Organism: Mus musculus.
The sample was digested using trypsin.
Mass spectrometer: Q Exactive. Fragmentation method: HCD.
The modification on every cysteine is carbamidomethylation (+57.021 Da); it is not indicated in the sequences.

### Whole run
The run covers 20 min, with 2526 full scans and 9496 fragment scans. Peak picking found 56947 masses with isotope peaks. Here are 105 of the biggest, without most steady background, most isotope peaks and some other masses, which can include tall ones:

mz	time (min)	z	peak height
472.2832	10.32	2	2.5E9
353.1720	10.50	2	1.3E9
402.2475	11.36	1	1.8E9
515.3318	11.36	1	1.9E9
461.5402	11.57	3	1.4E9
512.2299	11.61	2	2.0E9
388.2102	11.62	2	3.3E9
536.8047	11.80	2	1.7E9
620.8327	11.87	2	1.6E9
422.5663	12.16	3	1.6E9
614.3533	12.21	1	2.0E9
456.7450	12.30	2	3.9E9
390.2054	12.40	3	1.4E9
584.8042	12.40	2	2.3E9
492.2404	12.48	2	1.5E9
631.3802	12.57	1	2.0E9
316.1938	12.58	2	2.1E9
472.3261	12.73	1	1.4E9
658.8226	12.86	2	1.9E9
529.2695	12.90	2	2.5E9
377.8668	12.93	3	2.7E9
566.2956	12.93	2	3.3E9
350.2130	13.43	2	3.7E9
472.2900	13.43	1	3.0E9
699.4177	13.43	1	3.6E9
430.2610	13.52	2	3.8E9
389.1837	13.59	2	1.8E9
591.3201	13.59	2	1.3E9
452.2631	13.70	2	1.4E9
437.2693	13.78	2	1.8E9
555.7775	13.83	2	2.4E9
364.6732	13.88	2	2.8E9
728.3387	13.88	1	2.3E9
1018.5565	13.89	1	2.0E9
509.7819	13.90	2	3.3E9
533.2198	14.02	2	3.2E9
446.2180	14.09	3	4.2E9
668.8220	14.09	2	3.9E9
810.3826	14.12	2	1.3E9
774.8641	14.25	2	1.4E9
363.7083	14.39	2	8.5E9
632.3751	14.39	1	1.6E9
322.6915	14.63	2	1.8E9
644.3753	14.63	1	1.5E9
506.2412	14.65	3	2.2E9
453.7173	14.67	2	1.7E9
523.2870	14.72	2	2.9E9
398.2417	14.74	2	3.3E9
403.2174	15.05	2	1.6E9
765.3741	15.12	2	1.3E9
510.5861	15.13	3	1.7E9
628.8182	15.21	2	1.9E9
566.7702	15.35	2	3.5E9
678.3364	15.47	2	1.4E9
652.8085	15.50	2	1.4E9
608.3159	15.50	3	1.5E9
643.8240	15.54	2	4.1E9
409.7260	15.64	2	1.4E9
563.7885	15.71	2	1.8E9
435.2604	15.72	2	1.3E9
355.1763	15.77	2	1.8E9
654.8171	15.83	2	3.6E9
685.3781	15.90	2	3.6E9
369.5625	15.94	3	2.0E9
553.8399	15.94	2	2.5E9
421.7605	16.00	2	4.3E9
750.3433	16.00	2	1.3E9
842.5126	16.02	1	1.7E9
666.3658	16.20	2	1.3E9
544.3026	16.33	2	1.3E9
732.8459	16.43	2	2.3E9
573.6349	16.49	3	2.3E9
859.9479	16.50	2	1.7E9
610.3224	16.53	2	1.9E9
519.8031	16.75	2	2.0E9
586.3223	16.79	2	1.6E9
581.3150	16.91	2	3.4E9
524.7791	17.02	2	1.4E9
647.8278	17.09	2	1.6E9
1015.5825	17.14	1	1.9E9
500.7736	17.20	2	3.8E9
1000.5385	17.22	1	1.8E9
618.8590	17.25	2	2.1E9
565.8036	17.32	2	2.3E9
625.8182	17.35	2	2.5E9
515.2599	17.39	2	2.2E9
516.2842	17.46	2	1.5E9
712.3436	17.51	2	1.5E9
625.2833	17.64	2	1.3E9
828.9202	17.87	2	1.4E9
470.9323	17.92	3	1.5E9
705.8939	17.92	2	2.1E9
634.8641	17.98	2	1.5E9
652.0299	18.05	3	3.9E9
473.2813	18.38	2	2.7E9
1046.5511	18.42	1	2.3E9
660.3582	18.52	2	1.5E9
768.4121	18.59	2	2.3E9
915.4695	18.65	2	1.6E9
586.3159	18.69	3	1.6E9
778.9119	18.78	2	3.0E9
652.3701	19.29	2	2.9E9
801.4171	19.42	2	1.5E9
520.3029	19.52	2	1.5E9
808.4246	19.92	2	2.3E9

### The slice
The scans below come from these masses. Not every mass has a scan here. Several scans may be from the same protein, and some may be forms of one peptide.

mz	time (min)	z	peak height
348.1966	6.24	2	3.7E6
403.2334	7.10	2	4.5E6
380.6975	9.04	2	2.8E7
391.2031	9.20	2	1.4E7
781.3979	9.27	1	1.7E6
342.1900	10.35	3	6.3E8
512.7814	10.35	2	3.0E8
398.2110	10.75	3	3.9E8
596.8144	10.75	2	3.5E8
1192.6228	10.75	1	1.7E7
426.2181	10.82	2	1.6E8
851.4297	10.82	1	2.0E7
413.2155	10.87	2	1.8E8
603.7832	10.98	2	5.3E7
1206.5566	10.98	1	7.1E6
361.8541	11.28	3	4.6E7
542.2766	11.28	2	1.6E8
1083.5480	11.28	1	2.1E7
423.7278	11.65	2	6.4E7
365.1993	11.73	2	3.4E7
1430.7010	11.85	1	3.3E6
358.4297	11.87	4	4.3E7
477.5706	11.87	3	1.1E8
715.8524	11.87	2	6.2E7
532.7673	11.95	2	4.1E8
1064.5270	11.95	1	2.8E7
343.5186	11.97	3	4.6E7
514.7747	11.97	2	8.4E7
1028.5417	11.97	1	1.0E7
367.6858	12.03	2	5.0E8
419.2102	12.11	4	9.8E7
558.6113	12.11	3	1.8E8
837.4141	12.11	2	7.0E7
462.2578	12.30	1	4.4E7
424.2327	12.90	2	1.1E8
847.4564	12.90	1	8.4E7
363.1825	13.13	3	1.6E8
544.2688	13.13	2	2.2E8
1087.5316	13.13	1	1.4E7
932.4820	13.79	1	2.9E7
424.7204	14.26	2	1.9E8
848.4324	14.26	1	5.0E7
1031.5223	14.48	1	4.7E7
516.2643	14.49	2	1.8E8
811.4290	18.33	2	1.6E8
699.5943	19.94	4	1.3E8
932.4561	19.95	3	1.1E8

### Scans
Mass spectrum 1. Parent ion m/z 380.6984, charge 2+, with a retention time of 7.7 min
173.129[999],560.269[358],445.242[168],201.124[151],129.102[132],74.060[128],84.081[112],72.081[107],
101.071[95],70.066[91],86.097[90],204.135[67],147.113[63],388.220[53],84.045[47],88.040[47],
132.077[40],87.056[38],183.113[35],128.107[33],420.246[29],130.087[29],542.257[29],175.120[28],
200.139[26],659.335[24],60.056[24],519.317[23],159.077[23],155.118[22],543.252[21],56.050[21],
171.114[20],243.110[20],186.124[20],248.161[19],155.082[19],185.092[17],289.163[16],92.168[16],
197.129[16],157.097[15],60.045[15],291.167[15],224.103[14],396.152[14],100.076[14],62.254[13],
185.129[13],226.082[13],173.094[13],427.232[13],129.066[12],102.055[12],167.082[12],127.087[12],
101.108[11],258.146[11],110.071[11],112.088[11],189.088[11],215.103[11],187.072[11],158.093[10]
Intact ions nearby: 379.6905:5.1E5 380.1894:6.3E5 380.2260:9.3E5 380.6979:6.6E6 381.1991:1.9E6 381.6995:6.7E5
Ions assigned:
- y1, 147.11
- y2, 204.14
- y3, 291.17
- y4, 388.22
- y5, 445.24
- y6, 560.27
- y7, 659.34
- b2, 201.12
- y1-H2O, 129.10
- y1-NH3, 130.09
- y2-H2O, 186.12
- y5-H2O, 427.23
- y6-H2O, 542.26
- b2-H2O, 183.11
- a1, 74.06
- a2, 173.13
- internal GP-CO, 127.09
- internal GP, 155.08
- internal PS-CO, 157.10
- internal PS-H2O, 167.08
- internal PS, 185.09
- internal VD, 215.10
- Imm-S, 60.05
- Imm-P, 70.07
- Imm-V, 72.08
- Imm-K-NH3, 84.08
- Imm-D, 88.04
- Imm-K, 101.11
Ranked matches:
- TVDGPSGK (secure)

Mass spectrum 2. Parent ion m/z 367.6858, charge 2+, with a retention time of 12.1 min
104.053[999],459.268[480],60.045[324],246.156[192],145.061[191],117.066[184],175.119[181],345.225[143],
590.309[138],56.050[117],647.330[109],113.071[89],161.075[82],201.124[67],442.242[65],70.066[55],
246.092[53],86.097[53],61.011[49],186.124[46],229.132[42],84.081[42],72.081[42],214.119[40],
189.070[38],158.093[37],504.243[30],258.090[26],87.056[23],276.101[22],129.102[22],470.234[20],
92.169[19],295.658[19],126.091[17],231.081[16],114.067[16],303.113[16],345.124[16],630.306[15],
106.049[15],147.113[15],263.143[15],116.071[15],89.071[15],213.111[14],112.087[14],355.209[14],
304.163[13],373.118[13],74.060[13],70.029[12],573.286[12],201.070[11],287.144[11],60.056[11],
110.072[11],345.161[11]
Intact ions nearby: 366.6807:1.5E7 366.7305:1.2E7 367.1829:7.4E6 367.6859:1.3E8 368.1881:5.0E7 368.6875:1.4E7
Ions assigned:
- y1, 175.12
- y2, 246.16
- y3, 345.23
- y4, 459.27
- y5, 590.31
- y5 2+, 295.66
- y6, 647.33
- b2, 145.06
- b3, 276.10
- y1-NH3, 158.09
- y2-NH3, 229.13
- y4-NH3, 442.24
- y5-NH3, 573.29
- y5-NH3 2+, 287.14
- y6-NH3, 630.31
- b3-H2O, 258.09
- b4-NH3, 373.12
- a1, 60.05
- a2, 117.07
- internal GM-CO, 161.08
- internal NV-CO, 186.12
- internal GM, 189.07
- internal NV, 214.12
- internal MN, 246.09
- internal GMN, 303.11
- internal MNV, 345.16
- Imm-V, 72.08
- Imm-N, 87.06
- Imm-M, 104.05
- Imm-R-NH3, 112.09
Ranked matches:
- SGMNVAR (secure)

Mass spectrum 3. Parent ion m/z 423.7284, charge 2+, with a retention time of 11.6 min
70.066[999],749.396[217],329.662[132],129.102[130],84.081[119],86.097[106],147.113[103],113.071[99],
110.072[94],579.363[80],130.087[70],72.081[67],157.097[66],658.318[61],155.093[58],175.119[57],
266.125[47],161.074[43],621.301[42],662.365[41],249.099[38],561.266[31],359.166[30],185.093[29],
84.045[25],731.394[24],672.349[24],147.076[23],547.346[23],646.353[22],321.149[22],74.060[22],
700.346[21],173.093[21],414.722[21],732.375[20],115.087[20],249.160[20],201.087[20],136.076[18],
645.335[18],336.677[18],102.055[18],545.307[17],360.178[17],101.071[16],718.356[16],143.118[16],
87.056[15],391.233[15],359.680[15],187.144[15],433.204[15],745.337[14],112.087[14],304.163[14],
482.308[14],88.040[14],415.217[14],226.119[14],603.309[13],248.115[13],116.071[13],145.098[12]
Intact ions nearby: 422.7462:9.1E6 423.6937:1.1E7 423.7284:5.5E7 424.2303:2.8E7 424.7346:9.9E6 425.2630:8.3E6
Ions assigned:
- y1, 147.11
- y3, 391.23
- y5, 662.37
- y6, 749.40
- b2, 185.09
- b6, 700.35
- y1-H2O, 129.10
- y1-NH3, 130.09
- y5-NH3, 645.34
- y6-H2O, 731.39
- y6-NH3, 732.38
- a2, 157.10
- a6, 672.35
- precursor-H2O 2+, 414.72
- precursor-NH3 2+, 415.22
- internal SDR, 359.17
- Imm-P, 70.07
- Imm-K-NH3, 84.08
- Imm-D, 88.04
- Imm-R-NH3, 112.09
Ranked matches:
- PSDRPFK (probable)

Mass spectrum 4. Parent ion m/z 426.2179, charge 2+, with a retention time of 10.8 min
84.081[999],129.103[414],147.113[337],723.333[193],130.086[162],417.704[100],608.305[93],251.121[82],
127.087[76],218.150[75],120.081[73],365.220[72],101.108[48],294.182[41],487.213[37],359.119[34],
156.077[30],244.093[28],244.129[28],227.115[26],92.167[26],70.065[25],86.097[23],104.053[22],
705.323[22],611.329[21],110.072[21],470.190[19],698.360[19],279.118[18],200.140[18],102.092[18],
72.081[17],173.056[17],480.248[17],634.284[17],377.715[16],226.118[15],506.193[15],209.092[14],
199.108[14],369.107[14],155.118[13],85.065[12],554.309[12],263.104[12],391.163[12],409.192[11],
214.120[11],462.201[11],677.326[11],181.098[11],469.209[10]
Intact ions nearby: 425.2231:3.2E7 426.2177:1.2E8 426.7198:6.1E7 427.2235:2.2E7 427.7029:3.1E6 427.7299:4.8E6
Ions assigned:
- y1, 147.11
- y2, 218.15
- y3, 365.22
- y4, 480.25
- y6, 608.31
- y7, 723.33
- b2, 244.13
- b5, 487.21
- b6, 634.28
- b7, 705.32
- y1-H2O, 129.10
- y1-NH3, 130.09
- y2-H2O, 200.14
- b2-H2O, 226.12
- b5-H2O, 469.21
- b5-NH3, 470.19
- a1, 101.11
- a7, 677.33
- precursor-NH3 2+, 417.70
- internal DGA, 244.09
- internal DGAD, 359.12
- internal GADF, 391.16
- Imm-K-NH3, 84.08
- Imm-F, 120.08
Ranked matches:
- KDGADFAK (secure)

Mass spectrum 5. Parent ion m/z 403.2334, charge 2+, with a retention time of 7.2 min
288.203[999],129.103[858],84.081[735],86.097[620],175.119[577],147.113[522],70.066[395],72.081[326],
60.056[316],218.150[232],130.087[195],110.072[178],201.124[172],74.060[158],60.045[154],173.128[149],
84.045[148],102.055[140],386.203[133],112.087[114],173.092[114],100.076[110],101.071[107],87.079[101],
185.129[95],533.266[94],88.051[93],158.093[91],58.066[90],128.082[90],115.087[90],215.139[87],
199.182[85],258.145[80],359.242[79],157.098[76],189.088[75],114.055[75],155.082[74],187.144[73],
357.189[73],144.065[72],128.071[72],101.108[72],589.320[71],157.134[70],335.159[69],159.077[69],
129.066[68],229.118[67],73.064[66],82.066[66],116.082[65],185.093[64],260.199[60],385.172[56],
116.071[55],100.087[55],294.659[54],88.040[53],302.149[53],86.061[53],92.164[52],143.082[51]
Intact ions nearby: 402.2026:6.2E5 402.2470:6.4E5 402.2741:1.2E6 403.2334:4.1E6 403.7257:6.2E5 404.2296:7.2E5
Ions assigned: none made
Ranked matches: not identified

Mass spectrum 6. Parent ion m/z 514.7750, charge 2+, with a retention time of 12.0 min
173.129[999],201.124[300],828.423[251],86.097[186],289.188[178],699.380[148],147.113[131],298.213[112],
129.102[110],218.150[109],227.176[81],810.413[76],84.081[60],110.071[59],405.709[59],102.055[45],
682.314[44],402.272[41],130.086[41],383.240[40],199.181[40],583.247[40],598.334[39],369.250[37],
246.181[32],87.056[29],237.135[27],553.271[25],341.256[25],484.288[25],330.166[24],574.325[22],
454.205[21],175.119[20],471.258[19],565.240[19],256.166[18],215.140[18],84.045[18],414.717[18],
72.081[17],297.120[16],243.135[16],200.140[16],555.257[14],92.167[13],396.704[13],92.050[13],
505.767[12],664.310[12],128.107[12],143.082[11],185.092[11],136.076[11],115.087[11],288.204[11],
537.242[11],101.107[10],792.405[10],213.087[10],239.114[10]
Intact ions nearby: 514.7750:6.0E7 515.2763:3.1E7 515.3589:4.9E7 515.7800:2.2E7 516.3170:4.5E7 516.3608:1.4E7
Ions assigned:
- y1, 147.11
- y2, 246.18
- y3, 383.24
- y4, 484.29
- y5, 598.33
- y6, 699.38
- y7, 828.42
- y7 2+, 414.72
- y8 2+, 471.26
- b2, 201.12
- b3, 330.17
- y1-H2O, 129.10
- y1-NH3, 130.09
- y7-H2O, 810.41
- y7-H2O 2+, 405.71
- a2, 173.13
- precursor-H2O 2+, 505.77
- internal LE-CO, 215.14
- internal HV, 237.14
- internal TH, 239.11
- internal LE, 243.14
- internal TNTH, 454.21
- Imm-V, 72.08
- Imm-E-H2O, 84.05
- Imm-K-NH3, 84.08
- Imm-L/I, 86.10
- Imm-N, 87.06
- Imm-K, 101.11
- Imm-E, 102.06
- Imm-H, 110.07
Ranked matches:
- SLETNTHVK (secure)

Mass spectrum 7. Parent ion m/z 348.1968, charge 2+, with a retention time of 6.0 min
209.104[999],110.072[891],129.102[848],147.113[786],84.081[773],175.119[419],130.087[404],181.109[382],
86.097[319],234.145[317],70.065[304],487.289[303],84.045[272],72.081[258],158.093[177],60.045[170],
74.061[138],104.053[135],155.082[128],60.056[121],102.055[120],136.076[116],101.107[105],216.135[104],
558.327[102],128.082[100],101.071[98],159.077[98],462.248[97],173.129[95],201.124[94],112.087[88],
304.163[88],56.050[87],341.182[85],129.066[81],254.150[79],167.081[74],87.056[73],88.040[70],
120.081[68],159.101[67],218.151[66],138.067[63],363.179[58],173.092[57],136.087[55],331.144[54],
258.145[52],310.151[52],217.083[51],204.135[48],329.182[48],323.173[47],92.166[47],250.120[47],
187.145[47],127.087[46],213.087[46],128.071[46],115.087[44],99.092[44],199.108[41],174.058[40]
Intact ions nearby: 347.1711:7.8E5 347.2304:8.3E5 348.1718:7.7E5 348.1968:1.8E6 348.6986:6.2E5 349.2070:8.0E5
Ions assigned:
- y1, 147.11
- y2, 234.15
- y5, 487.29
- y6, 558.33
- b2, 209.10
- b4, 363.18
- b5, 462.25
- y1-H2O, 129.10
- y1-NH3, 130.09
- y2-H2O, 216.14
- a2, 181.11
- internal PG-CO, 127.09
- internal PG, 155.08
- internal PGV, 254.15
- internal PGVS, 341.18
- Imm-S, 60.05
- Imm-P, 70.07
- Imm-V, 72.08
- Imm-K-NH3, 84.08
- Imm-K, 101.11
- Imm-H, 110.07
Ranked matches:
- HAPGVSK (secure)

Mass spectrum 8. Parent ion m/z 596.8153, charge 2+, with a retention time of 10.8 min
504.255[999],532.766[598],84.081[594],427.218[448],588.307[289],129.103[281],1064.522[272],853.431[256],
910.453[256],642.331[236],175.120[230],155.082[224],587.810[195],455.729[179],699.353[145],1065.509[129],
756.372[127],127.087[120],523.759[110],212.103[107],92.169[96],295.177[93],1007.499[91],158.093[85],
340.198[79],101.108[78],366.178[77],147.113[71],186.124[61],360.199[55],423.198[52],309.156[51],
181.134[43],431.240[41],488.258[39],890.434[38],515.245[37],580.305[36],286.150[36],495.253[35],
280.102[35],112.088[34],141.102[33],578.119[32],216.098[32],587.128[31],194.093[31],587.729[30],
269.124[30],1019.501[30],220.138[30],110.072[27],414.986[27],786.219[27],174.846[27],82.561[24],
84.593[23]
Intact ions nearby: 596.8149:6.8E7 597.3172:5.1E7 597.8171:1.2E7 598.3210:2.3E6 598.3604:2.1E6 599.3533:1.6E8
Ions assigned:
- y1, 175.12
- y4, 360.20
- y5, 431.24
- y6, 488.26
- y8, 642.33
- y9, 699.35
- y10, 756.37
- y11, 853.43
- y11 2+, 427.22
- y12, 910.45
- y12 2+, 455.73
- y13, 1007.50
- y13 2+, 504.26
- y14, 1064.52
- y14 2+, 532.77
- b2, 186.12
- b4, 340.20
- y1-NH3, 158.09
- y3-NH3, 286.15
- a1, 101.11
- precursor-H2O 2+, 587.81
- internal GP-CO, 127.09
- internal GP, 155.08
- internal GPG, 212.10
- internal GPGG, 269.12
- internal GPGP, 309.16
- internal PGPGG, 366.18
- internal PGGPGG, 423.20
- Imm-K-NH3, 84.08
- Imm-R-NH3, 112.09
Ranked matches:
- KGPGPGGPGGAGGAR (secure)

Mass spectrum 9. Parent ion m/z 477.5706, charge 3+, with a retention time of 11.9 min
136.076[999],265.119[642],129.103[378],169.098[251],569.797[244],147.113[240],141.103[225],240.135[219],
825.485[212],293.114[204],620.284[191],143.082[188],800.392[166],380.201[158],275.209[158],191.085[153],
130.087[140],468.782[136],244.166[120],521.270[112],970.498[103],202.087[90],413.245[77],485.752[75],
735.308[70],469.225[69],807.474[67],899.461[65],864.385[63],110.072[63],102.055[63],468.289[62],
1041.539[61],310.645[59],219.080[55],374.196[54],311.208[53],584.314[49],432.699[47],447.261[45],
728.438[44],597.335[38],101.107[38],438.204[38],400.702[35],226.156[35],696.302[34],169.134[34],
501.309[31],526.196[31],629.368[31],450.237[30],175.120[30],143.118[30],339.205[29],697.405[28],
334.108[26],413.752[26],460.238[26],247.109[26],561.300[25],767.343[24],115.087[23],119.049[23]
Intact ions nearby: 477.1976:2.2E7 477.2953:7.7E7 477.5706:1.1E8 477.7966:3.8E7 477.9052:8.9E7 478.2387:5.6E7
Ions assigned:
- y1, 147.11
- y2, 275.21
- y4, 447.26
- y5, 584.31
- y7, 800.39
- y7 2+, 400.70
- y8, 899.46
- y8 2+, 450.24
- y9, 970.50
- y9 2+, 485.75
- y10, 1041.54
- y10 2+, 521.27
- y11 2+, 569.80
- y11 3+, 380.20
- b2, 293.11
- y1-H2O, 129.10
- y1-NH3, 130.09
- a2, 265.12
- internal AA-CO, 115.09
- internal PA-CO, 141.10
- internal AA, 143.08
- internal PA, 169.10
- internal PAA, 240.14
- internal PAAV, 339.21
- Imm-K, 101.11
- Imm-E, 102.06
- Imm-H, 110.07
- Imm-Y, 136.08
Ranked matches:
- YEPAAVSEHGDKK (secure)
Probable second peptide in the scan: KPVQSGPLK (2+), giving b2 226.16, b6 597.34, y6 629.37, b8 807.47, y8 825.49

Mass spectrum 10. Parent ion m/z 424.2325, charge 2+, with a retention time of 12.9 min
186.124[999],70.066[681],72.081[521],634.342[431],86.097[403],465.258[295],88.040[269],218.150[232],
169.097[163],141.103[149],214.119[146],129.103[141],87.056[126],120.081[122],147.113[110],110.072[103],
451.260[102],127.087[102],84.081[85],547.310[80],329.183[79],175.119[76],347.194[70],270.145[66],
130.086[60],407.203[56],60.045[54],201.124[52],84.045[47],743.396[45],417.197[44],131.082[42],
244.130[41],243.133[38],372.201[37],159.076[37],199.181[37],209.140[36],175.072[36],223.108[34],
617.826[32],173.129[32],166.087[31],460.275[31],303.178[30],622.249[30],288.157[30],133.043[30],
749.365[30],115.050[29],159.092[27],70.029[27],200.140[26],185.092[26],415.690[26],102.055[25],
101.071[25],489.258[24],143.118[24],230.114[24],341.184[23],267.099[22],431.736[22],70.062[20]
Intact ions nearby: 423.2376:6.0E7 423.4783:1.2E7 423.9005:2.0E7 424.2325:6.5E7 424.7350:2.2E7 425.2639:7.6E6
Ions assigned:
- y1, 147.11
- y2, 218.15
- y3, 347.19
- y4, 460.28
- y5, 547.31
- y6, 634.34
- b2, 214.12
- y1-H2O, 129.10
- y1-NH3, 130.09
- y2-H2O, 200.14
- y2-NH3, 201.12
- y3-H2O, 329.18
- a1, 87.06
- a2, 186.12
- internal SS, 175.07
- internal LE, 243.13
- internal SSL-H2O, 270.15
- internal SSL, 288.16
- internal SSLE, 417.20
- Imm-S, 60.05
- Imm-V, 72.08
- Imm-E-H2O, 84.05
- Imm-K-NH3, 84.08
- Imm-L/I, 86.10
- Imm-E, 102.06
Ranked matches:
- NVSSLEAK (secure)

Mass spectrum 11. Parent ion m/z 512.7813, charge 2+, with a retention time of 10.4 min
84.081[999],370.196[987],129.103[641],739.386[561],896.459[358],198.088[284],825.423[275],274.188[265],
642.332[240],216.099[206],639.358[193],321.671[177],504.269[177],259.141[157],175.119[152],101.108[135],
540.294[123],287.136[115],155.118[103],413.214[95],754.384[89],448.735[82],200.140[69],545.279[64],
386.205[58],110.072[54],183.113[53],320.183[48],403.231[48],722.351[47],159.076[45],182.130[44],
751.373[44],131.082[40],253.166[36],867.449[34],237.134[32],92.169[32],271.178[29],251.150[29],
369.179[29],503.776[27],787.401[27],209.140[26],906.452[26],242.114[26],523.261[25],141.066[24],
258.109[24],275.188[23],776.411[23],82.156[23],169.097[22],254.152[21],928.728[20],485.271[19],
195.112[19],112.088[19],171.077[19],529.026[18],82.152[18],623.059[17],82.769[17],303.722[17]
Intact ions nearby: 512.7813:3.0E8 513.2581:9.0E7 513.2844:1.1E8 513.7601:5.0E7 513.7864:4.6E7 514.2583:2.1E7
Ions assigned:
- y1, 175.12
- y2, 274.19
- y3, 403.23
- y4, 540.29
- y5, 639.36
- y5 2+, 320.18
- y6, 754.38
- y7, 825.42
- y7 2+, 413.21
- y8, 896.46
- y8 2+, 448.74
- b2, 200.14
- b3, 271.18
- b4, 386.21
- b5, 485.27
- b7, 751.37
- y4-NH3, 523.26
- b2-H2O, 182.13
- b2-NH3, 183.11
- b3-H2O, 253.17
- b3-NH3, 254.15
- b4-NH3, 369.18
- a1, 101.11
- precursor-H2O 2+, 503.78
- precursor-NH3 2+, 504.27
- internal AAD, 258.11
- Imm-K-NH3, 84.08
- Imm-H, 110.07
- Imm-R-NH3, 112.09
Ranked matches:
- KAADVHEVR (secure)

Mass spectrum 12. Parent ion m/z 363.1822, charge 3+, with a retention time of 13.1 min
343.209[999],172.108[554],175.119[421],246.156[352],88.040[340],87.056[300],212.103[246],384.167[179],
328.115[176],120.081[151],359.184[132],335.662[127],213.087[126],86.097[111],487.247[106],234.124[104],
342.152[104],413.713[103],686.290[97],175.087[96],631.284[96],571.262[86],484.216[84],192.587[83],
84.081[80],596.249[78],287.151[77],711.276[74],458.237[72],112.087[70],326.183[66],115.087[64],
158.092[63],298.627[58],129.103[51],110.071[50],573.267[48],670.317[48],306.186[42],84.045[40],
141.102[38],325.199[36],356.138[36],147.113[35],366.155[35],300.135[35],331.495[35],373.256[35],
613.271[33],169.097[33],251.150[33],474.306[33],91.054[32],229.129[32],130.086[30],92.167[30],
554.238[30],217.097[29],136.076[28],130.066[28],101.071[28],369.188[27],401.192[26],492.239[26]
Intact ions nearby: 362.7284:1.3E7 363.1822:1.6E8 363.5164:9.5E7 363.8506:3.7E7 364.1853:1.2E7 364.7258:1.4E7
Ions assigned:
- y1, 175.12
- y2, 246.16
- y3, 343.21
- y3 2+, 172.11
- y4, 458.24
- y5, 573.27
- y6, 670.32
- y6 2+, 335.66
- y7 2+, 413.71
- y8 2+, 487.25
- y1-NH3, 158.09
- y2-NH3, 229.13
- y3-H2O, 325.20
- y3-NH3, 326.18
- b3-NH3, 401.19
- b5-NH3, 613.27
- a1, 87.06
- a2, 234.12
- internal PA-CO, 141.10
- internal PA, 169.10
- internal PD, 213.09
- internal PDD, 328.12
- internal RPD, 369.19
- internal RPDD, 484.22
- Imm-D, 88.04
- Imm-R-NH3, 112.09
- Imm-F, 120.08
Ranked matches:
- NFRPDDPAR (secure)

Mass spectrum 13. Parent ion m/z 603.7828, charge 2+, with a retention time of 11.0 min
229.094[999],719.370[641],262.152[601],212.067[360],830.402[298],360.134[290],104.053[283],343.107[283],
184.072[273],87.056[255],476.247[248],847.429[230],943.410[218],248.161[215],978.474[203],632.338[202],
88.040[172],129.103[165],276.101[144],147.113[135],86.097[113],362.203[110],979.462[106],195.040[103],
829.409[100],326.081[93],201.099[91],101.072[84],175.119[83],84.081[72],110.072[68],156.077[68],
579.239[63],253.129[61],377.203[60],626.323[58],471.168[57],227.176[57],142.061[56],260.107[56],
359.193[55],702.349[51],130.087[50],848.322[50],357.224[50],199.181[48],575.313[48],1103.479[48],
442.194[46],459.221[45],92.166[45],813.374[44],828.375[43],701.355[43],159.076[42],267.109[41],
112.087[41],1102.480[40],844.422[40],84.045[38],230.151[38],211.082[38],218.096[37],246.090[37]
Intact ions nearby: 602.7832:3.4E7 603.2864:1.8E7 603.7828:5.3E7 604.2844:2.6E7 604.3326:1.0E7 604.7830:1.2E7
Ions assigned:
- y1, 147.11
- y2, 248.16
- y3, 362.20
- y4, 476.25
- y5, 575.31
- y6, 632.34
- y7, 719.37
- y8, 847.43
- y9, 978.47
- b2, 229.09
- b3, 360.13
- y1-H2O, 129.10
- y1-NH3, 130.09
- y2-H2O, 230.15
- y4-NH3, 459.22
- y7-H2O, 701.36
- y7-NH3, 702.35
- y8-NH3, 830.40
- b2-H2O, 211.08
- b2-NH3, 212.07
- b3-NH3, 343.11
- b4-NH3, 471.17
- a1, 87.06
- a2, 201.10
- internal NM-CO, 218.10
- internal NM, 246.09
- internal MQ, 260.11
- Imm-Q-NH3, 84.05
- Imm-K-NH3, 84.08
- Imm-Q, 101.07
- Imm-M, 104.05
Ranked matches:
- NNMQSGVNNTK (secure)
Probable second peptide in the scan: ISRPGDSDDSR (2+), giving y1 175.12, y2 262.15, b3 357.22, y5 579.24, b6 626.32, b9 943.41

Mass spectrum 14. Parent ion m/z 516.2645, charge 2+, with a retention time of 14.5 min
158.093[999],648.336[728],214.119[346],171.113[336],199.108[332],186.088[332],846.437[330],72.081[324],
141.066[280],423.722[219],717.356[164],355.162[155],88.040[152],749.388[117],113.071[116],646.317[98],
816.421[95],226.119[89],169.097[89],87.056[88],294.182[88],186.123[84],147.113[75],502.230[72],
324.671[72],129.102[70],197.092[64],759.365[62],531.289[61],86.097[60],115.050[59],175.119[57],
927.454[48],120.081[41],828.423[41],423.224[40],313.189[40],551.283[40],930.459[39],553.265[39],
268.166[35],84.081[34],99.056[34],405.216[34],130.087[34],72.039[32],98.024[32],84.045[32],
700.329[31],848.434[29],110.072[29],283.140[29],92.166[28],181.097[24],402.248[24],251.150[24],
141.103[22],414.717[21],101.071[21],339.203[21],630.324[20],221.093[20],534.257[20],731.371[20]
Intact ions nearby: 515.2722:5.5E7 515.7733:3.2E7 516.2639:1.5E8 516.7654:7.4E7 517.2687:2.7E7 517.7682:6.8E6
Ions assigned:
- y1, 147.11
- y2, 294.18
- y3, 423.22
- y4, 551.28
- y5, 648.34
- y5 2+, 324.67
- y6, 749.39
- y7, 846.44
- y7 2+, 423.72
- b2, 186.09
- b3, 283.14
- y1-H2O, 129.10
- y1-NH3, 130.09
- y3-H2O, 405.22
- y4-NH3, 534.26
- y5-H2O, 630.32
- y6-H2O, 731.37
- y7-H2O, 828.42
- y7-H2O 2+, 414.72
- a1, 87.06
- a2, 158.09
- internal AP-CO, 141.10
- internal AP, 169.10
- internal PT-CO, 171.11
- internal PT-H2O, 181.10
- internal PT, 199.11
- internal PQ, 226.12
- internal PQE, 355.16
- internal PQEF, 502.23
- internal PTPQE, 553.27
- internal PTPQEF, 700.33
- Imm-E-H2O, 84.05
- Imm-K-NH3, 84.08
- Imm-Q, 101.07
- Imm-F, 120.08
Ranked matches:
- NAPTPQEFK (secure)

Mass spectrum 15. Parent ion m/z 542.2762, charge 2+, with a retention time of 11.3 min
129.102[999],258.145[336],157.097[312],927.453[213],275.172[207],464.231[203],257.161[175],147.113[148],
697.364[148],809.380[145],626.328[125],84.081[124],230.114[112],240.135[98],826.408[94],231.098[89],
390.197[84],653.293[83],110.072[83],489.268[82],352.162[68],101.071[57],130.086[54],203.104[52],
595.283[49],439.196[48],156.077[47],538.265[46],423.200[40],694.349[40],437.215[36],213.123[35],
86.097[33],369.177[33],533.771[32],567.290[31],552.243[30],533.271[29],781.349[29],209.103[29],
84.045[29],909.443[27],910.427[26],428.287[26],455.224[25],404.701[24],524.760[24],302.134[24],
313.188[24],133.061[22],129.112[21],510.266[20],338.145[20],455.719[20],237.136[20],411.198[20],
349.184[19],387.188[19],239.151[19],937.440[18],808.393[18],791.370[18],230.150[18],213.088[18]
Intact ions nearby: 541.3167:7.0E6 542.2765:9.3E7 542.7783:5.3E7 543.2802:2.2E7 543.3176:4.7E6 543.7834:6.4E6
Ions assigned:
- y1, 147.11
- y2, 275.17
- y3, 390.20
- y4, 489.27
- y5, 626.33
- y6, 697.36
- y6 2+, 349.18
- y7, 826.41
- y8, 927.45
- y8 2+, 464.23
- b2, 157.10
- b3, 258.15
- b4, 387.19
- b6, 595.28
- b7, 694.35
- b8, 809.38
- b9, 937.44
- y1-NH3, 130.09
- y2-H2O, 257.16
- y7-H2O, 808.39
- y7-H2O 2+, 404.70
- y8-H2O, 909.44
- y8-NH3, 910.43
- y8-H2O 2+, 455.22
- y8-NH3 2+, 455.72
- b3-H2O, 240.14
- b4-H2O, 369.18
- b8-H2O, 791.37
- a2, 129.10
- a3, 230.15
- a6, 567.29
- precursor-H2O 2+, 533.27
- internal TE-CO, 203.10
- internal AH, 209.10
- internal TE-H2O, 213.09
- internal TE, 231.10
- internal HV, 237.14
- internal TEA, 302.13
- internal EAH, 338.15
- internal HVD, 352.16
- internal AHVD, 423.20
- internal EAHV, 437.22
- internal TEAH, 439.20
- Imm-E-H2O, 84.05
- Imm-K-NH3, 84.08
- Imm-Q, 101.07
- Imm-H, 110.07
- precursor-H2O 2+ M+1, 533.77
Ranked matches:
- GVTEAHVDQK (secure)

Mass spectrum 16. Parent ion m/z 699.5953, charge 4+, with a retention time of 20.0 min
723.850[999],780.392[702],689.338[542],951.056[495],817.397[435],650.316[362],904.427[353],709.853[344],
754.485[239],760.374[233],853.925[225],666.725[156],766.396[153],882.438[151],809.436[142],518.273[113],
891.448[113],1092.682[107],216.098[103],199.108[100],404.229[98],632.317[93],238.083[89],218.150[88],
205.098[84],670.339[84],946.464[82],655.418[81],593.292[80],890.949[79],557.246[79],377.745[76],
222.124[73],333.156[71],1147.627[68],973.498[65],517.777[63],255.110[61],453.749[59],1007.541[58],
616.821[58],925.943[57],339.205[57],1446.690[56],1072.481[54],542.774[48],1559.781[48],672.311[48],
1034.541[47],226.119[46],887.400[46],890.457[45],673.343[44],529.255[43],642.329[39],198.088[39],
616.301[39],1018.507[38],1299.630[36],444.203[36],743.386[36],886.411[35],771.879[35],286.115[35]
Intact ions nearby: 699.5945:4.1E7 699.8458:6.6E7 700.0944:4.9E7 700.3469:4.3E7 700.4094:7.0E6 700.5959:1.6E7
Ions assigned:
- y2, 218.15
- y3, 404.23
- y4, 518.27
- y5, 632.32
- y6, 689.34
- y7, 760.37
- y9, 904.43
- b3, 216.10
- b6, 557.25
- b7, 670.34
- b8, 817.40
- b9, 973.50
- b11 2+, 593.29
- b12, 1299.63
- b12 2+, 650.32
- b13, 1446.69
- b13 2+, 723.85
- b14, 1559.78
- b14 2+, 780.39
- b15 2+, 853.93
- b16 2+, 882.44
- b17 2+, 946.46
- y6-NH3, 672.31
- y9-H2O, 886.41
- y9-NH3, 887.40
- y9-NH3 2+, 444.20
- y11-NH3, 1072.48
- b3-H2O, 198.09
- b14-NH3 2+, 771.88
- a6, 529.26
- internal FG, 205.10
- internal GNN, 286.12
- internal FGQ, 333.16
Ranked matches:
- SGAFGHLFRPDNFIFGQSGAGNNWAK (secure)

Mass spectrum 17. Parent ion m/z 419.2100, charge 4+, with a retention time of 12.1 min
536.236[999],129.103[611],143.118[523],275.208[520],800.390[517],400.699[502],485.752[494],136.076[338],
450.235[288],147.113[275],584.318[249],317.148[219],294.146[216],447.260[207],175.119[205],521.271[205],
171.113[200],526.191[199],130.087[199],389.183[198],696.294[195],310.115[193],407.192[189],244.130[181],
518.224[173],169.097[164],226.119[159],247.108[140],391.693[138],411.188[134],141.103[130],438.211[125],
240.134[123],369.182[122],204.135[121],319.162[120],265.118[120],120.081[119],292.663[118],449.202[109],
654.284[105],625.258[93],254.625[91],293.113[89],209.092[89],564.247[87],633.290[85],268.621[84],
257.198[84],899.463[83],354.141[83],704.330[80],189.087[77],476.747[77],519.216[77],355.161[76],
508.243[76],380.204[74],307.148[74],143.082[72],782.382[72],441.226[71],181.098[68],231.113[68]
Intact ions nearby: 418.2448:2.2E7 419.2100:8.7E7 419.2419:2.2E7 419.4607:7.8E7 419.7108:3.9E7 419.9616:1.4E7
Relative to scan 9, the neutral mass is about 243.12 Da heavier. The peaks in common include scan 9's y5, y7, y7 2+, y8, y8 2+, y9 2+, y10 2+ and y11 3+. Moved by the same mass: that scan's b2 to 536.24 (b4 here).
Ions assigned:
- y1, 147.11
- y2, 275.21
- y4, 447.26
- y5, 584.32
- y5 2+, 292.66
- y7, 800.39
- y7 2+, 400.70
- y8, 899.46
- y8 2+, 450.24
- y9 2+, 485.75
- y10 2+, 521.27
- y11 3+, 380.20
- b2, 244.13
- b3, 407.19
- b4, 536.24
- b4 2+, 268.62
- b5, 633.29
- b5 2+, 317.15
- b6, 704.33
- y1-H2O, 129.10
- y1-NH3, 130.09
- y2-H2O, 257.20
- y7-H2O, 782.38
- y7-H2O 2+, 391.69
- y8-H2O 2+, 441.23
- y9-H2O 2+, 476.75
- b2-H2O, 226.12
- b3-H2O, 389.18
- b4-H2O, 518.22
- b4-NH3, 519.22
- a4, 508.24
- internal PA-CO, 141.10
- internal AA, 143.08
- internal AV-CO, 143.12
- internal PA, 169.10
- internal AV, 171.11
- internal PAA, 240.13
- internal YE-CO, 265.12
- internal YE, 293.11
- internal HGD, 310.12
- internal SEH, 354.14
- internal HGDK, 438.21
- Imm-Y, 136.08
Ranked matches:
- DKYEPAAVSEHGDKK (secure)

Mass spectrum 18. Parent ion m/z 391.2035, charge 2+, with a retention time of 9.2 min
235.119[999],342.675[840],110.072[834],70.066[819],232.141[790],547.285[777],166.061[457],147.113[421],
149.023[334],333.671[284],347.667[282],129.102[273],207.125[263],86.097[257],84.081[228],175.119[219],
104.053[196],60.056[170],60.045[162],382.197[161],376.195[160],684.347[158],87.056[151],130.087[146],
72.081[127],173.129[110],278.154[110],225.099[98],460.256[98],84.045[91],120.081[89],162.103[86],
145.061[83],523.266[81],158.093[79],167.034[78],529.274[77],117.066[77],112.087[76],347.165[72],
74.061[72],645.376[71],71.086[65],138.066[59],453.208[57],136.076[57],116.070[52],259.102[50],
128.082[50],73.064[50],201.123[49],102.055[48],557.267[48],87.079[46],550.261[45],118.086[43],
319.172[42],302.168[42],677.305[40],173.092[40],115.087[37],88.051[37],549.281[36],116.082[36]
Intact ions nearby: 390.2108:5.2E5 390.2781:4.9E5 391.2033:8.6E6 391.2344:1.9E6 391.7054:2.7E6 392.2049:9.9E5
Ions assigned:
- y1, 175.12
- y2, 232.14
- y3, 347.17
- y4, 460.26
- y5, 547.29
- y6, 684.35
- y6 2+, 342.68
- b2, 235.12
- b5, 550.26
- y1-NH3, 158.09
- y5-H2O, 529.27
- y6-H2O 2+, 333.67
- a2, 207.13
- precursor-H2O 2+, 382.20
- internal SI-CO, 173.13
- internal SI, 201.12
- internal HS, 225.10
- internal HSID, 453.21
- Imm-S, 60.05
- Imm-P, 70.07
- Imm-L/I, 86.10
- Imm-H, 110.07
- Imm-R-NH3, 112.09
Ranked matches:
- PHSIDGR (secure)

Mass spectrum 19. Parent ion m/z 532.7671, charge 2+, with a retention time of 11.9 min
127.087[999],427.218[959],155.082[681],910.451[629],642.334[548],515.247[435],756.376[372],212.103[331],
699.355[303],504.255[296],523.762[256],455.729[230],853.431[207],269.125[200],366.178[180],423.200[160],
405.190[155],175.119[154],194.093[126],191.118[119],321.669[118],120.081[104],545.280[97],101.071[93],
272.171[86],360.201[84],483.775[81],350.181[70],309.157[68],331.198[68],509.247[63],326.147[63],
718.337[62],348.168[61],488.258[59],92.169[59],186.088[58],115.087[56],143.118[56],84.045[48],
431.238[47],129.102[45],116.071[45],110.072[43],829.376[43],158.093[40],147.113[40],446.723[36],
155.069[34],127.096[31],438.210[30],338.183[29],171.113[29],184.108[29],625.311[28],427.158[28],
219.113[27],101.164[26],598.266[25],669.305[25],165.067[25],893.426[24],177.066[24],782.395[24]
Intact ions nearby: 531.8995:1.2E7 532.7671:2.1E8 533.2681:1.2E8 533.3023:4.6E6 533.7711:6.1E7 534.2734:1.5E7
Compared with scan 8, this peptide measures about 128.10 Da lighter. Recurring here: scan 8's y8, y9, y10, y11, y11 2+, y12, y12 2+ and y13 2+. Shifted by that mass: that scan's b4 to 212.10 (b3 here).
Ions assigned:
- y1, 175.12
- y4, 360.20
- y5, 431.24
- y6, 488.26
- y7, 545.28
- y8, 642.33
- y8 2+, 321.67
- y9, 699.36
- y9 2+, 350.18
- y10, 756.38
- y11, 853.43
- y11 2+, 427.22
- y12, 910.45
- y12 2+, 455.73
- y13 2+, 504.26
- b2, 155.08
- b3, 212.10
- b4, 309.16
- b5, 366.18
- b6, 423.20
- y1-NH3, 158.09
- y8-NH3, 625.31
- y12-NH3, 893.43
- b3-H2O, 194.09
- b5-H2O, 348.17
- b6-H2O, 405.19
- a2, 127.09
- a3, 184.11
- a5, 338.18
- precursor-H2O 2+, 523.76
- internal GGA, 186.09
- internal GPGG, 269.13
Ranked matches:
- GPGPGGPGGAGGAR (secure)

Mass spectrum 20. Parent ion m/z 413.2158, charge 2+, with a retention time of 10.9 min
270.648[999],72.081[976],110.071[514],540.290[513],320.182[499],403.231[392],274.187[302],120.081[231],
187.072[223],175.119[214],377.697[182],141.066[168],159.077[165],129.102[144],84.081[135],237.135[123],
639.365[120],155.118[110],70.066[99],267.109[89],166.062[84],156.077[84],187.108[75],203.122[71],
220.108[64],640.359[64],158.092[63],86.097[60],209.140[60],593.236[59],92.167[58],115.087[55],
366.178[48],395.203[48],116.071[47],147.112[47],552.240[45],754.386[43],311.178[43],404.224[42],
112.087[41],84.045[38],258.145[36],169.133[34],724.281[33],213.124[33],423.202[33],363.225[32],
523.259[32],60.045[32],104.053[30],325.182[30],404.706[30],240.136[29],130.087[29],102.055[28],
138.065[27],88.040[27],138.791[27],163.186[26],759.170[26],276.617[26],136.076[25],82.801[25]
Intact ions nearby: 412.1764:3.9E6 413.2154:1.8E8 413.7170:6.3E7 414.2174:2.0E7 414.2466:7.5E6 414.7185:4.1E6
Relative to scan 11, the neutral mass is about 199.13 Da lighter. The peaks in common include scan 11's y1, y2, y3, y4, y5, y5 2+ and y6. Shifted by that mass: that scan's b4 to 187.07 (b2 here), b7 to 552.24 (b5 here).
Ions assigned:
- y1, 175.12
- y2, 274.19
- y3, 403.23
- y4, 540.29
- y4 2+, 270.65
- y5, 639.37
- y5 2+, 320.18
- y6, 754.39
- y6 2+, 377.70
- b2, 187.07
- b4, 423.20
- b5, 552.24
- y1-NH3, 158.09
- y4-NH3, 523.26
- y5-H2O 2+, 311.18
- a2, 159.08
- a3, 258.15
- a4, 395.20
- precursor-NH3 2+, 404.71
- internal VH-CO, 209.14
- internal VH, 237.14
- internal HE, 267.11
- internal VHE, 366.18
- Imm-V, 72.08
- Imm-E-H2O, 84.05
- Imm-D, 88.04
- Imm-E, 102.06
- Imm-H, 110.07
- Imm-R-NH3, 112.09
Ranked matches:
- ADVHEVR (secure)

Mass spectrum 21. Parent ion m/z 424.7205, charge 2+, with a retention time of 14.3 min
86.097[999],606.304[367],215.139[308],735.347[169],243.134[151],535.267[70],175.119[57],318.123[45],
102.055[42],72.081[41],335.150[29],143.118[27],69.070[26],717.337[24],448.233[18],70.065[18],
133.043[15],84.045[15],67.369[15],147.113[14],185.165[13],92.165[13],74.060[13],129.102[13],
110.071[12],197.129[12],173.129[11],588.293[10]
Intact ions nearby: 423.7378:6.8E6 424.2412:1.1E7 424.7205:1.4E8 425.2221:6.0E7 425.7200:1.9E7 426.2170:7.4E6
Ions assigned:
- y1, 175.12
- y2, 335.15
- y3, 448.23
- y4, 535.27
- y5, 606.30
- y6, 735.35
- b2, 243.13
- y2-NH3, 318.12
- y5-H2O, 588.29
- y6-H2O, 717.34
- a2, 215.14
- Imm-E-H2O, 84.05
- Imm-L/I, 86.10
- Imm-E, 102.06
- Imm-C(cam), 133.04
Ranked matches:
- IEASLCR (secure)

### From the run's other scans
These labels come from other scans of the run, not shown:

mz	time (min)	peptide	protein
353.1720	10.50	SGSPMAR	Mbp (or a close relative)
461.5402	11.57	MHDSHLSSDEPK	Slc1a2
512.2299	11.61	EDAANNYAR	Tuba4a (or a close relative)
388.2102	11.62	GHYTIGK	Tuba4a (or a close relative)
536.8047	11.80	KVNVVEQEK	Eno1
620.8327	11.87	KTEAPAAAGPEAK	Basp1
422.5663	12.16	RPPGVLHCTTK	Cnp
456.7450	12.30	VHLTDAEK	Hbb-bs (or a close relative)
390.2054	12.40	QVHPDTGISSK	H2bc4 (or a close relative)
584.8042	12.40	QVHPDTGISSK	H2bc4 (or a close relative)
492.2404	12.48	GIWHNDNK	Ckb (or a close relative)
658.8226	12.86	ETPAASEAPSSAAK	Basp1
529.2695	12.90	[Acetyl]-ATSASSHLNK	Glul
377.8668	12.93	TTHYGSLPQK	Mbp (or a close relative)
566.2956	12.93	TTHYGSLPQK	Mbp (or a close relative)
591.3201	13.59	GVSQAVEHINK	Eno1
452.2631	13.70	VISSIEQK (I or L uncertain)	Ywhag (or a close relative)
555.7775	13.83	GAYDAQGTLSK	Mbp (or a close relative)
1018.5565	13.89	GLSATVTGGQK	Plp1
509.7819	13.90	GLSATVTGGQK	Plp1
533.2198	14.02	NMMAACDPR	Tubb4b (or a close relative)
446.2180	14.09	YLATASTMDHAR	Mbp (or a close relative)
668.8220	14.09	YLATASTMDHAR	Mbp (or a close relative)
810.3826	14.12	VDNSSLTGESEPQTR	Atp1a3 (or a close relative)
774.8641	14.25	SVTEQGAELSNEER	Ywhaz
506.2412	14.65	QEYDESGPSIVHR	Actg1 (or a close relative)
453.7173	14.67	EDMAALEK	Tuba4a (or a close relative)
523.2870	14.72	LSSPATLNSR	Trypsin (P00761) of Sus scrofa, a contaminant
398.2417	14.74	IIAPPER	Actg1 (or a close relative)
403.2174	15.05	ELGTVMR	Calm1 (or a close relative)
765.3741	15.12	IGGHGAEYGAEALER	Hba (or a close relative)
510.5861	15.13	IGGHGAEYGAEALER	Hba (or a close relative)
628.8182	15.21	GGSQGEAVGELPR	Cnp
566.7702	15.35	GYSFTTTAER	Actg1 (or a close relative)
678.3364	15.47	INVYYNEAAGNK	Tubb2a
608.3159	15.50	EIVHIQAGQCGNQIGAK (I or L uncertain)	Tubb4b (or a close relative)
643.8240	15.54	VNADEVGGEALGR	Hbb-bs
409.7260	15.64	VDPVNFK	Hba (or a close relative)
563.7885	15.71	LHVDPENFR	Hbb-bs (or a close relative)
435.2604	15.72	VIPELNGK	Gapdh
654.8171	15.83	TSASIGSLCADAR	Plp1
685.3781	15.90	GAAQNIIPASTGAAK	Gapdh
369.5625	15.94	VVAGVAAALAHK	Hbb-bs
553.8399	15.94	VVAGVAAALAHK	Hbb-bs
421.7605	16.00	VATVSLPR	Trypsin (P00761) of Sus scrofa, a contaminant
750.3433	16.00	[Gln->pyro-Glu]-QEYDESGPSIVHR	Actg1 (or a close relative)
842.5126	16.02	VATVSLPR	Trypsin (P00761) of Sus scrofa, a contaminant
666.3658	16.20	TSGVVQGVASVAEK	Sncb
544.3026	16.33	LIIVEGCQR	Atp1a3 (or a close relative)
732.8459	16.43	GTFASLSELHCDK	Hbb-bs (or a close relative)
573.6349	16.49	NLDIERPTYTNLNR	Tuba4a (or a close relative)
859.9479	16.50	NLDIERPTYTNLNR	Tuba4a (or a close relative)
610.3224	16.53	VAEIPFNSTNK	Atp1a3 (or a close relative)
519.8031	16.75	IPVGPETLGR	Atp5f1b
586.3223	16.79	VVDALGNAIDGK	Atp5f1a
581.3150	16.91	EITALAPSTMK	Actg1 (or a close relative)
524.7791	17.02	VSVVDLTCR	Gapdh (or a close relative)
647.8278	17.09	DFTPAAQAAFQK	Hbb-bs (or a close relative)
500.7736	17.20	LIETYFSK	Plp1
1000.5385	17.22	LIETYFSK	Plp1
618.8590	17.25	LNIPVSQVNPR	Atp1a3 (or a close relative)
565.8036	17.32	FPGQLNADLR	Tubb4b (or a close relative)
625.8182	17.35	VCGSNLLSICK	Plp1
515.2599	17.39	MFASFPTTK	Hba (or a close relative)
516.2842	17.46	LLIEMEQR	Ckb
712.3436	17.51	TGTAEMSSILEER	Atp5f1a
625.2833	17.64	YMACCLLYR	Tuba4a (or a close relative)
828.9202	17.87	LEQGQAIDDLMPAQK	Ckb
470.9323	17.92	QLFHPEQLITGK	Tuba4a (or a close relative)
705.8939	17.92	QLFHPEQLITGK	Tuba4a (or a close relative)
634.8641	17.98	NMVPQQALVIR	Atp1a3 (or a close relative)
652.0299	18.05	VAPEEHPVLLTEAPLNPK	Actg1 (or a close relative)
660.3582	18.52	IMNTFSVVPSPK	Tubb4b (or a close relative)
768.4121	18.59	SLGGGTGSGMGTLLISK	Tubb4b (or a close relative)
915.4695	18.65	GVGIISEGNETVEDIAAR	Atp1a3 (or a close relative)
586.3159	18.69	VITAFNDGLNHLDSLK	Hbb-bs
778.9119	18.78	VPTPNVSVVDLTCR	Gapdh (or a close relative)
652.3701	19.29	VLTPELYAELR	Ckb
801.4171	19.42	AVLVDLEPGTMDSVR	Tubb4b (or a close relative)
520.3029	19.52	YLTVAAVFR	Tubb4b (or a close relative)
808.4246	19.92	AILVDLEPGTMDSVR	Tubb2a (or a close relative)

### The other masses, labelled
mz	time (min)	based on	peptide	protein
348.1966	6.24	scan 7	HAPGVSK	Map1a
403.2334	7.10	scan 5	unknown	-
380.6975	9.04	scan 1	TVDGPSGK	Gapdh
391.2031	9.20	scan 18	PHSIDGR	Hnrnpa2b1 (or a close relative)
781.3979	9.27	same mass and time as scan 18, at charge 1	PHSIDGR	Hnrnpa2b1 (or a close relative)
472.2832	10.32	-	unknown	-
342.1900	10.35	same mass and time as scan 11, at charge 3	KAADVHEVR	Pkm
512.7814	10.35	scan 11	KAADVHEVR	Pkm
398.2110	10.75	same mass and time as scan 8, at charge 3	KGPGPGGPGGAGGAR	Nrgn
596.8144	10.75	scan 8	KGPGPGGPGGAGGAR	Nrgn
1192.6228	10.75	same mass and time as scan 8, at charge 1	KGPGPGGPGGAGGAR	Nrgn
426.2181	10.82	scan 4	KDGADFAK	Aldoa (or a close relative)
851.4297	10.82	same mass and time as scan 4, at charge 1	KDGADFAK	Aldoa (or a close relative)
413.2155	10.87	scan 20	ADVHEVR	Pkm
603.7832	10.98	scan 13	NNMQSGVNNTK	Ndufs4
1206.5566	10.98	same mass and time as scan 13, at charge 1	NNMQSGVNNTK	Ndufs4
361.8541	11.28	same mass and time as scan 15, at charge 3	GVTEAHVDQK	Gatd3
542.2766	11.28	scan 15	GVTEAHVDQK	Gatd3
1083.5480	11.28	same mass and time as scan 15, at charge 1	GVTEAHVDQK	Gatd3
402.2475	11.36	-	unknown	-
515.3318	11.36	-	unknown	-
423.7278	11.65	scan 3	PSDRPFK	Map1lc3a
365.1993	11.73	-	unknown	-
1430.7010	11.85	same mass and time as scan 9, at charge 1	YEPAAVSEHGDKK	Atp1a1
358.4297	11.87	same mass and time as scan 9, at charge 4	YEPAAVSEHGDKK	Atp1a1
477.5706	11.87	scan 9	YEPAAVSEHGDKK	Atp1a1
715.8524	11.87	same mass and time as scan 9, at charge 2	YEPAAVSEHGDKK	Atp1a1
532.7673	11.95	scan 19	GPGPGGPGGAGGAR	Nrgn
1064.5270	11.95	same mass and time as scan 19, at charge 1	GPGPGGPGGAGGAR	Nrgn
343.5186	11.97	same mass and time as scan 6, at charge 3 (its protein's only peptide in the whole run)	SLETNTHVK	Tmod2 (rests on one peptide)
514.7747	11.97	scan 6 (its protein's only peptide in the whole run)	SLETNTHVK	Tmod2 (rests on one peptide)
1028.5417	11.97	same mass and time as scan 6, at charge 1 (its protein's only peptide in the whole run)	SLETNTHVK	Tmod2 (rests on one peptide)
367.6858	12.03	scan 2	SGMNVAR	Pkm
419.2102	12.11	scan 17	DKYEPAAVSEHGDKK	Atp1a1
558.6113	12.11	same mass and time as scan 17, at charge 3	DKYEPAAVSEHGDKK	Atp1a1
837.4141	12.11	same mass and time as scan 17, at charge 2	DKYEPAAVSEHGDKK	Atp1a1
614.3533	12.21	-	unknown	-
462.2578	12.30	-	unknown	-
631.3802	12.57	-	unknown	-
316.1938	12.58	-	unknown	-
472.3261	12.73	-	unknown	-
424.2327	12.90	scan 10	NVSSLEAK	Amph
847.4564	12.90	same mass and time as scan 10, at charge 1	NVSSLEAK	Amph
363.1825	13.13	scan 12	NFRPDDPAR	Dnm1
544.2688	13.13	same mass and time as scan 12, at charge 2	NFRPDDPAR	Dnm1
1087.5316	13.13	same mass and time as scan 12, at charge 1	NFRPDDPAR	Dnm1
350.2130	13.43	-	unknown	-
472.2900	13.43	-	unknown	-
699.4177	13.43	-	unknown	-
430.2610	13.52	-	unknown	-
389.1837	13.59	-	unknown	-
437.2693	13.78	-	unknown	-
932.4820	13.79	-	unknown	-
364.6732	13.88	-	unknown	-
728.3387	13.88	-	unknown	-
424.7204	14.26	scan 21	IEASLCR	Gng3
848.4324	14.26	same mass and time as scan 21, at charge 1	IEASLCR	Gng3
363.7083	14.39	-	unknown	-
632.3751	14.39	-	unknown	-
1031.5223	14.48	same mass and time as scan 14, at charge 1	NAPTPQEFK	Ncam1
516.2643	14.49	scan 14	NAPTPQEFK	Ncam1
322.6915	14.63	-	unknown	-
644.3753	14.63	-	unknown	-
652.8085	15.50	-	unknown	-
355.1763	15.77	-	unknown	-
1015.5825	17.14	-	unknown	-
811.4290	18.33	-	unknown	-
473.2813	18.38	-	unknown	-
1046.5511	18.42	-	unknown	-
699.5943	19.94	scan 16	SGAFGHLFRPDNFIFGQSGAGNNWAK	Tubb3
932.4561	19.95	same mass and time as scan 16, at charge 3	SGAFGHLFRPDNFIFGQSGAGNNWAK	Tubb3

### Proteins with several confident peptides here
- Scans 2, 11 and 20: 3 peptides of Pyruvate kinase PKM (Pkm, P52480). These scans cover residues 67-73 and 247-255 of its 531 residues.
- Scans 8 and 19: 2 peptides of Neurogranin (Nrgn, P60761). These scans cover residues 54-68 of its 78 residues.
- Scans 9 and 17: 2 peptides of Sodium/potassium-transporting ATPase subunit alpha-1 (Atp1a1, Q8VDN2). These scans cover residues 8-22 of its 1023 residues.